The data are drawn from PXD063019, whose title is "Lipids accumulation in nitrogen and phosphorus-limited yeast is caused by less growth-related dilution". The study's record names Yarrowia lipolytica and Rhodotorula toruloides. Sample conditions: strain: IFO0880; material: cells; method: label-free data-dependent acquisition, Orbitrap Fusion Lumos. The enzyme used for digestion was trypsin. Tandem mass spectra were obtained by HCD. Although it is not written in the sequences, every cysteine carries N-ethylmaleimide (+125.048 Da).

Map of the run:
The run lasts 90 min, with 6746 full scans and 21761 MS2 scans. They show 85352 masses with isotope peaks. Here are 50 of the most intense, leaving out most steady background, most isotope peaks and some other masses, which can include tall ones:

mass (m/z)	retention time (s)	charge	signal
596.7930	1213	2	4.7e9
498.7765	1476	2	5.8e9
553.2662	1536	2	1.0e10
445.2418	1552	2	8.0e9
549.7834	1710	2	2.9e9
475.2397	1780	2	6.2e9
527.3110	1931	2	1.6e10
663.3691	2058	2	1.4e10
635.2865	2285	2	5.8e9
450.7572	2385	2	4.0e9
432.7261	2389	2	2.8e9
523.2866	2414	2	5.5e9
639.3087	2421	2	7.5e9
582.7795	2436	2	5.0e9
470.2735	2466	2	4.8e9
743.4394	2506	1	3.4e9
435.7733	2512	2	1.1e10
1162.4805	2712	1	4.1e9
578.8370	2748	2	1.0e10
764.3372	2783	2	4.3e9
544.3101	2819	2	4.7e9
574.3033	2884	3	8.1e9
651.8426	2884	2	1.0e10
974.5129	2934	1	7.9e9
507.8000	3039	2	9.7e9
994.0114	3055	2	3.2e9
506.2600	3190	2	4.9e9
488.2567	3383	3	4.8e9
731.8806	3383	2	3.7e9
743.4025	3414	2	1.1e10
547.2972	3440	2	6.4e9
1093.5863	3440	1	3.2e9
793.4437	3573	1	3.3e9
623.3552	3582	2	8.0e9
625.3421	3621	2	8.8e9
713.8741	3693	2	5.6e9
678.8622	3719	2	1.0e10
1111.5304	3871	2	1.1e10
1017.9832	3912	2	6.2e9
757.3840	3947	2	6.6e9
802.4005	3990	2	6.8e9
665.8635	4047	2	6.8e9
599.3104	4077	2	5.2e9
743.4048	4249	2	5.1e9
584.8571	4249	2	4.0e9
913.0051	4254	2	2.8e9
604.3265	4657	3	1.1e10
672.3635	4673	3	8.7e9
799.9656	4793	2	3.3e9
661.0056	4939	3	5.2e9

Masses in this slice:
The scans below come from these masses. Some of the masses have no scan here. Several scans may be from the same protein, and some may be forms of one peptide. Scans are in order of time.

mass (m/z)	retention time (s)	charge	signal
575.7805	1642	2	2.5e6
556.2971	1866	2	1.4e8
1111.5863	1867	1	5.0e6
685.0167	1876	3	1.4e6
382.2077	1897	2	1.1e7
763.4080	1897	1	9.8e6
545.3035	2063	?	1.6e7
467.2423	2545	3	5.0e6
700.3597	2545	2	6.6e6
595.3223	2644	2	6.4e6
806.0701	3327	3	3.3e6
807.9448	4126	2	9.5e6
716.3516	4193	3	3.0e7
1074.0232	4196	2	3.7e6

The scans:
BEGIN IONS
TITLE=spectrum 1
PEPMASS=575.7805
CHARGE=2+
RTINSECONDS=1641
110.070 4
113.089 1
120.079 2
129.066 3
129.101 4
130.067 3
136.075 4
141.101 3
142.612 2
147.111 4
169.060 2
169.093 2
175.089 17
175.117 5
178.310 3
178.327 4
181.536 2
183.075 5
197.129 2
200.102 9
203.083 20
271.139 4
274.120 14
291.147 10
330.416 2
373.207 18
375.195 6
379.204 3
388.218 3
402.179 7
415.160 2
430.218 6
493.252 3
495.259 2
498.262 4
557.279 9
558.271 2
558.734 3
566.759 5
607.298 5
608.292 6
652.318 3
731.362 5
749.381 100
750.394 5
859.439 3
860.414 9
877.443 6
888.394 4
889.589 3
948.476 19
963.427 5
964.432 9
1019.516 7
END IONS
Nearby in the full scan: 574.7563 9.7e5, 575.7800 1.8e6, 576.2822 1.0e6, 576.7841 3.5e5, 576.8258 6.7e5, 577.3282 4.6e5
First choice: MAAQPTYSGPK (high)
Source protein: BY PROTMAP: gi|342321487|gb|EGU13420.1| Proteophosphoglycan 5 [Rhodotorula glutinis ATCC 204091] (FGENESH: predicted gene_8.404, A0A0K3CI96)
Ions assigned:
749.381: y7
203.083: b2
948.476: y9
175.089: a2
274.120: b3
860.414: y8-NH3
200.102: internal AQ
402.179: b4
1019.516: y10
877.443: y8
375.195: y7 2+
430.218: y8-H2O 2+
731.362: y7-H2O
136.075: immonium Y
129.101: y1-H2O
147.111: y1
271.139: internal AAQ
652.318: y6
859.439: y8-H2O
388.218: y4

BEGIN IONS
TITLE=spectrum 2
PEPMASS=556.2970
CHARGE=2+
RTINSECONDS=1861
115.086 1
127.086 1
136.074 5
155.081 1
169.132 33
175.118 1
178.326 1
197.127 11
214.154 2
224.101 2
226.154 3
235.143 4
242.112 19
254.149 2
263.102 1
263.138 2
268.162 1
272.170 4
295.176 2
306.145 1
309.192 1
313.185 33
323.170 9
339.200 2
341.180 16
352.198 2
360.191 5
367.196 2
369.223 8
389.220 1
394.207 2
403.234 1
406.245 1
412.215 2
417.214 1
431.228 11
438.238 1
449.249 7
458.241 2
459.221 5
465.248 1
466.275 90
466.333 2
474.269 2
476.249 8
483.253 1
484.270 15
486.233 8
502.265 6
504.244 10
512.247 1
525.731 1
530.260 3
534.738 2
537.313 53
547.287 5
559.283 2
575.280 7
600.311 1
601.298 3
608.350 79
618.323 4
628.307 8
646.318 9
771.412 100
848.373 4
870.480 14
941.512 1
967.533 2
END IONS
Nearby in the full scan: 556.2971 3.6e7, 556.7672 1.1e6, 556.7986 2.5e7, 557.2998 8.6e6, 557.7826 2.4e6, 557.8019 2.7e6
First choice: SGPVYAAPPPR (high)
Source protein: Protein transport protein SEC31 (AAT19DRAFT_12671, A0A2T0AGX2)
Ions assigned:
771.412: y7
466.275: y4
608.350: y6
537.313: y5
169.132: internal PV-CO
313.185: a4
242.112: b3
341.180: b4
484.270: y9 2+
870.480: y8
431.228: internal PVYA
197.127: internal PV
504.244: b5
323.170: b4-H2O
646.318: b7
476.249: a5
486.233: b5-H2O
369.223: y3
628.307: b7-H2O
575.280: b6
449.249: y4-NH3
502.265: internal PVYAA
360.191: internal PVY
547.287: p-H2O 2+
136.074: immonium Y
235.143: internal VY-CO
618.323: a7
272.170: y2
254.149: internal GPV
224.101: b3-H2O
352.198: y3-NH3
967.533: y9
263.138: internal VY
175.118: y1
155.081: internal GP
127.086: internal GP-CO
417.214: internal GPVY
306.145: internal YAA

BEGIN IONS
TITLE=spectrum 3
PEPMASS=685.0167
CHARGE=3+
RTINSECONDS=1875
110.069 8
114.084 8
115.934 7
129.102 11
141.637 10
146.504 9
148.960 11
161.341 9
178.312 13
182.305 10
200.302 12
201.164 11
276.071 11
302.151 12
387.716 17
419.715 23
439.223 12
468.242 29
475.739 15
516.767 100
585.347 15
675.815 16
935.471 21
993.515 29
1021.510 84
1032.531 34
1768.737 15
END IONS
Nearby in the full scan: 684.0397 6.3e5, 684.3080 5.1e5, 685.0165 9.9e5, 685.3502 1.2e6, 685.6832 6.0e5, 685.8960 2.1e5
First choice: GANRTPAPGGAAPPPPPM[Oxidation]AGPR (low)
Source protein: Protein transport protein SEC31 (AAT19DRAFT_12671, A0A2T0AGX2), if the peptide is right
Ions assigned:
516.767: y10 2+
1021.510: b12
1032.531: y10
993.515: a12
468.242: y9 2+
419.715: y8 2+
935.471: y9
387.716: y8-CH4SO 2+
475.739: b11 2+

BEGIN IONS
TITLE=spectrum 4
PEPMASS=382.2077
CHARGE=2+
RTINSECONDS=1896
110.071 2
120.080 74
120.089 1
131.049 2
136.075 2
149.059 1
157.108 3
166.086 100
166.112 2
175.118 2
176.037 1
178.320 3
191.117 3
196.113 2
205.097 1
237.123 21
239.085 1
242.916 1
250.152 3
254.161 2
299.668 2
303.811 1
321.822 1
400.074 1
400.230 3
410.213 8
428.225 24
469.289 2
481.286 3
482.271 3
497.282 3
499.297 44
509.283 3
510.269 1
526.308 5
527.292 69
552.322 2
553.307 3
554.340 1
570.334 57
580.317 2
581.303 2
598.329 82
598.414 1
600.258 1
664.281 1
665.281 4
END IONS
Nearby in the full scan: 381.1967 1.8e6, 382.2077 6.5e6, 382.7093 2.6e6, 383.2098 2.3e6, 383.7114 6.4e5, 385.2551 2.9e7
First choice: RPSSVAF (fairly high)
Source protein: Protein transport protein SEC31 (AAT19DRAFT_12671, A0A2T0AGX2)
Ions assigned:
166.086: y1
598.329: b6
120.080: immonium F
527.292: b5
570.334: a6
499.297: a5
428.225: b4
237.123: y2
410.213: b4-H2O
509.283: b5-H2O
400.230: a4
299.668: b6 2+
254.161: b2
581.303: b6-NH3
580.317: b6-H2O
510.269: b5-NH3

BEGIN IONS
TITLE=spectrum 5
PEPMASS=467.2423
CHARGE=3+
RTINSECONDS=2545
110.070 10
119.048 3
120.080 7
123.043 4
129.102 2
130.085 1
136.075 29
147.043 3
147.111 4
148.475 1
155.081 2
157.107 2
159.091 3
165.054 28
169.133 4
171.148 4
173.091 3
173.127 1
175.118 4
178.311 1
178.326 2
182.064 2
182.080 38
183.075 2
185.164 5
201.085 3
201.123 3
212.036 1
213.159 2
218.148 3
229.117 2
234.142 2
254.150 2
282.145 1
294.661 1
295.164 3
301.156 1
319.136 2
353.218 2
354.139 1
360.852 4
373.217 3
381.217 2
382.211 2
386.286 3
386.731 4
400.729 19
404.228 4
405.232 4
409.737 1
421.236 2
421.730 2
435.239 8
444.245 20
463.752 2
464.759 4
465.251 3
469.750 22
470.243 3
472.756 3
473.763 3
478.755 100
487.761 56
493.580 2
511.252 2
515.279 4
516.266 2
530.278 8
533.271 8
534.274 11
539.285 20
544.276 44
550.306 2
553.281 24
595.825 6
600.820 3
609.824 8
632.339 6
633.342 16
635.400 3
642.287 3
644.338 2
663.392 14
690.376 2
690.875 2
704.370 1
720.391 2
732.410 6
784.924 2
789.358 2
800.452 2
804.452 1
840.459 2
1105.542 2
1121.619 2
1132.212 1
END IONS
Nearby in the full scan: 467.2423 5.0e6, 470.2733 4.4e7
First choice: RPPGAALHSSMLY (high)
Source protein: Uncharacterized protein (FGENESH: predicted gene_9.258, A0A0K3CPD6)
Ions assigned:
478.755: b10-H2O 2+
487.761: b10 2+
544.276: b11-H2O 2+
182.080: y1
136.075: immonium Y
553.281: b11 2+
444.245: b9 2+
400.729: b8 2+
663.392: b7
110.070: immonium H
609.824: b12 2+
435.239: b9-H2O 2+
600.820: b12-H2O 2+
295.164: y2
635.400: a7
155.081: internal PG
800.452: b8
550.306: b6

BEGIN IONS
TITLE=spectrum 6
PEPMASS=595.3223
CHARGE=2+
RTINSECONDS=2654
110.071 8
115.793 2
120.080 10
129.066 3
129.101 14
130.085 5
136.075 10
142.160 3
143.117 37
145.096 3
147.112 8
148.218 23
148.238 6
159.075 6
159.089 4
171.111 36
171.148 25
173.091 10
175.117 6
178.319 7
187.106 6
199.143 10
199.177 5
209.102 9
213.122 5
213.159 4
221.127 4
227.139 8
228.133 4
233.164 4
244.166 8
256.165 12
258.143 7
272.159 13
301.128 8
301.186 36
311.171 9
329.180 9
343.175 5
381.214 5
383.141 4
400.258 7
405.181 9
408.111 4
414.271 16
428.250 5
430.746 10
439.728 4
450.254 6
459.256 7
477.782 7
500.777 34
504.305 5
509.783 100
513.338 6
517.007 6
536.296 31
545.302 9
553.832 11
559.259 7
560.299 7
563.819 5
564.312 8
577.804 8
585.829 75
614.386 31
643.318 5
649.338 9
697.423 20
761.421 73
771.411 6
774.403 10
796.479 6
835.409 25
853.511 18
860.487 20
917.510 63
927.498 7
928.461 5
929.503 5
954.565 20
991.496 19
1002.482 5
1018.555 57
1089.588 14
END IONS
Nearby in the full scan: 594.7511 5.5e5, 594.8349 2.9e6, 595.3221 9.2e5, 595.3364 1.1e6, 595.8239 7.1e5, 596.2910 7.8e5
First choice: VVGVWVQQM[Oxidation]K (fairly high)
Source protein: Protein transport protein SEC31 (AAT19DRAFT_12671, A0A2T0AGX2)
Ions assigned:
835.409: y6
171.148: a2
991.496: y8
129.101: y1-H2O
256.165: b3
199.143: b2
405.181: y3-NH3
147.112: y1
927.498: y8-CH4SO
771.411: y6-CH4SO
130.085: y1-NH3
159.089: immonium W

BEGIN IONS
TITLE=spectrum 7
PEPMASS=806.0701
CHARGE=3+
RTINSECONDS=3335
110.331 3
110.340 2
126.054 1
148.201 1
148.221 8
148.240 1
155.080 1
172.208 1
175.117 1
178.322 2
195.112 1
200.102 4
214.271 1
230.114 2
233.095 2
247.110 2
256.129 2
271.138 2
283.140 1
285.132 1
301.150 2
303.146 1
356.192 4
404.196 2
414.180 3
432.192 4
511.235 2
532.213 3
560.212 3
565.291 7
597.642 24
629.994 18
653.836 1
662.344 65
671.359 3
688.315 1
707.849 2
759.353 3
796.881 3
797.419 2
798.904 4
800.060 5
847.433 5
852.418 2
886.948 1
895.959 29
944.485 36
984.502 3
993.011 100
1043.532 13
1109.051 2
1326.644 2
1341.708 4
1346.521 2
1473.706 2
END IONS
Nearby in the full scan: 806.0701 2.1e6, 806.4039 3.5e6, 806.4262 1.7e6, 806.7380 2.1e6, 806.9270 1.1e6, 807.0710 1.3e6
First choice: GAAMTPPPPPQGAAFPRPPSAGGMR (fairly high)
Source protein: Protein transport protein SEC31 (AAT19DRAFT_12671, A0A2T0AGX2)
Ions assigned:
993.011: y20 2+
944.485: y19 2+
895.959: y18 2+
1043.532: y21 2+
847.433: y17 2+
800.060: p-H2O 3+
432.192: b5
200.102: b3
798.904: y16 2+
414.180: b5-H2O
984.502: y20-NH3 2+
256.129: internal PSA
511.235: b6-H2O
233.095: internal MT
404.196: a5
1109.051: y22 2+
886.948: y18-H2O 2+
175.117: y1
195.112: internal PP
283.140: internal PQG

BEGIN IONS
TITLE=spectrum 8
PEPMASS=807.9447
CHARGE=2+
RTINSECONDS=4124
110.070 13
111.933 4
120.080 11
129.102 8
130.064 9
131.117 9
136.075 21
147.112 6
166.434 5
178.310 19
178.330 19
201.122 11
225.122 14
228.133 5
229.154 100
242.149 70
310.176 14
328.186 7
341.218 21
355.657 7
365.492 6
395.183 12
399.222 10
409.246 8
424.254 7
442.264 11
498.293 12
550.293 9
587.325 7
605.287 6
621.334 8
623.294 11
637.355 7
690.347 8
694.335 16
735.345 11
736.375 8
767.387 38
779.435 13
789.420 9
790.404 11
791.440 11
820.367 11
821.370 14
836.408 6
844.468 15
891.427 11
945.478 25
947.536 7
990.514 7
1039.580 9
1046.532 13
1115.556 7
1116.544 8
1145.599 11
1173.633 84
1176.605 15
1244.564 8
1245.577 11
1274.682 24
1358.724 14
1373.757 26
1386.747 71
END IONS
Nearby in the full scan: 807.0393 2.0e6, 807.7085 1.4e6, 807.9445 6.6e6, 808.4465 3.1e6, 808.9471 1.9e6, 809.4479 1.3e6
First choice: LQVTPEGVHQSPIPL (high)
Source protein: Adenine deaminase (FGENESH: predicted gene_9.407, A0A0K3CL68)
Ions assigned:
229.154: y2
1173.633: y11
1386.747: b13
242.149: b2
1373.757: y13
1274.682: y12
341.218: b3
1176.605: b11
225.122: b2-NH3
110.070: immonium H
201.122: internal VT
442.264: b4
791.440: y7
637.355: y6-NH3
424.254: b4-H2O
587.325: y11 2+
947.536: y9
228.133: internal QV

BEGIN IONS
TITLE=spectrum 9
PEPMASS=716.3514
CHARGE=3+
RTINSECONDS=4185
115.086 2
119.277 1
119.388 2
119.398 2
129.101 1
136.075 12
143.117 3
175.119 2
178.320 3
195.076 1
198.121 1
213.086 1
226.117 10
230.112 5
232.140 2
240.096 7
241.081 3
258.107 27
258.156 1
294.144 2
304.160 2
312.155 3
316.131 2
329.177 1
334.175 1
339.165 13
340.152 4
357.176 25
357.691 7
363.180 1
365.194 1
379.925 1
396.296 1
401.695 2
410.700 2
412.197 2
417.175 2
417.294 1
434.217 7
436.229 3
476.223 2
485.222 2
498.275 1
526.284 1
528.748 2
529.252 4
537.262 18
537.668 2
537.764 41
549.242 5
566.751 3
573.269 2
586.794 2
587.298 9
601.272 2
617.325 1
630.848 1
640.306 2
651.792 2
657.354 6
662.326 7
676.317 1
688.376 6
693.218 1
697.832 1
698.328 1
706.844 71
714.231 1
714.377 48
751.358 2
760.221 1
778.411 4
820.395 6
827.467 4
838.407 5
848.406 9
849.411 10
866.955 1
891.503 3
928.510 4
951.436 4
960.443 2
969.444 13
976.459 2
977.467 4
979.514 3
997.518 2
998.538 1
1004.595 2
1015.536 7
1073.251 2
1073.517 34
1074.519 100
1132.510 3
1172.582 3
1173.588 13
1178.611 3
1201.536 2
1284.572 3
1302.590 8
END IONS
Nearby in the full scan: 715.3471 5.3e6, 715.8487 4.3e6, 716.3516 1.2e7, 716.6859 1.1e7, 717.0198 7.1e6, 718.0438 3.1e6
First choice: HNIALDSSMYSTIPALEER (high)
Source protein: Adenine deaminase (FGENESH: predicted gene_9.407, A0A0K3CL68)
Ions assigned:
714.377: y6
969.444: b9
136.075: immonium Y
849.411: b16-NH3 2+
1302.590: b12-H2O
1015.536: y9
357.691: y6 2+
820.395: b8-H2O
838.407: b8
951.436: b9-H2O
827.467: y7
928.510: y8
529.252: y4-NH3
1132.510: b10
566.751: b10 2+
1178.611: y10
436.229: b4
1201.536: b11-H2O
476.223: b9-H2O 2+
410.700: b8-H2O 2+
601.272: b11-H2O 2+
485.222: b9 2+
175.119: y1
304.160: y2
651.792: b12-H2O 2+
997.518: y9-H2O
617.325: y5
365.194: b3

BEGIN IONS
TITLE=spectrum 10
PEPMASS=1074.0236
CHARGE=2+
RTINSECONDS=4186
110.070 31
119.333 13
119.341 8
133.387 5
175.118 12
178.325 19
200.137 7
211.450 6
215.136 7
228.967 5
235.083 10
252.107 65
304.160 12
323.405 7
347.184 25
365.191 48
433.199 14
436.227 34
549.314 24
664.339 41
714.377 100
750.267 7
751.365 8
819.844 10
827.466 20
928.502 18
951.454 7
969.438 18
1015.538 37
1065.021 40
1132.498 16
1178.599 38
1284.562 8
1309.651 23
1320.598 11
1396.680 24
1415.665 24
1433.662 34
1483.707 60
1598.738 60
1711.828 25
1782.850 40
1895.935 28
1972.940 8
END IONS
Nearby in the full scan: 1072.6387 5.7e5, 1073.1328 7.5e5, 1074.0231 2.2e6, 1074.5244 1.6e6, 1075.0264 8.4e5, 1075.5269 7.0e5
The same neutral mass as scan 9, at another charge and at about the same time. Shared peaks include scan 9's b10, y1, y2, y6, y7, y8, y9 and y10.
First choice: HNIALDSSMYSTIPALEER (high)
Source protein: Adenine deaminase (FGENESH: predicted gene_9.407, A0A0K3CL68)
Ions assigned:
714.377: y6
252.107: b2
1598.738: y14
1483.707: y13
365.191: b3
664.339: b6
1782.850: y16
1065.021: p-H2O 2+
1178.599: y10
1015.538: y9
436.227: b4
1433.662: b13
110.070: immonium H
1895.935: y17
1711.828: y15
347.184: b3-H2O
1415.665: b13-H2O
549.314: b5
1396.680: y12
1309.651: y11
827.466: y7
969.438: b9
928.502: y8
1132.498: b10
433.199: y3
304.160: y2
175.118: y1
1320.598: b12
235.083: b2-NH3
1972.940: b18
751.365: b7
215.136: internal TI

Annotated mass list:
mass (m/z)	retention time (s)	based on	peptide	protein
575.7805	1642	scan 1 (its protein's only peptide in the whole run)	MAAQPTYSGPK	BY PROTMAP: gi|342321487|gb|EGU13420.1| Proteophosphoglycan 5 [Rhodotorula glutinis ATCC 204091] (A0A0K3CI96) (rests on one peptide)
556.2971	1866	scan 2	SGPVYAAPPPR	Protein transport protein SEC31 (A0A2T0AGX2)
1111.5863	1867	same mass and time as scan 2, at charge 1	SGPVYAAPPPR	Protein transport protein SEC31 (A0A2T0AGX2)
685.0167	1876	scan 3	GANRTPAPGGAAPPPPPM[Oxidation]AGPR (uncertain)	Protein transport protein SEC31 (A0A2T0AGX2), if the peptide is right
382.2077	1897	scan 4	RPSSVAF	Protein transport protein SEC31 (A0A2T0AGX2)
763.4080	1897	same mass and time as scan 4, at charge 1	RPSSVAF	Protein transport protein SEC31 (A0A2T0AGX2)
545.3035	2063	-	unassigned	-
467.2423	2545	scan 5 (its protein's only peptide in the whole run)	RPPGAALHSSMLY	Uncharacterized protein (A0A0K3CPD6) (rests on one peptide)
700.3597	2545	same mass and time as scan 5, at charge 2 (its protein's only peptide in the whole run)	RPPGAALHSSMLY	Uncharacterized protein (A0A0K3CPD6) (rests on one peptide)
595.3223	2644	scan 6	VVGVWVQQM[Oxidation]K	Protein transport protein SEC31 (A0A2T0AGX2)
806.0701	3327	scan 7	GAAMTPPPPPQGAAFPRPPSAGGMR	Protein transport protein SEC31 (A0A2T0AGX2)
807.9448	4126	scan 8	LQVTPEGVHQSPIPL	Adenine deaminase (A0A0K3CL68)
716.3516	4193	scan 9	HNIALDSSMYSTIPALEER	Adenine deaminase (A0A0K3CL68)
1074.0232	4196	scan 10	HNIALDSSMYSTIPALEER	Adenine deaminase (A0A0K3CL68)

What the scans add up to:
- Scans 2, 4, 6 and 7: 4 peptides of Protein transport protein SEC31 (AAT19DRAFT_12671, A0A2T0AGX2). These scans cover residues 419-425, 851-860, 1353-1363 and 1386-1410 of its 1681 residues. Scan 3 may belong here too.
- Scans 8, 9 and 10: 2 peptides of Adenine deaminase (FGENESH: predicted gene_9.407, A0A0K3CL68). These scans cover residues 563-581 and 786-800 of its 877 residues.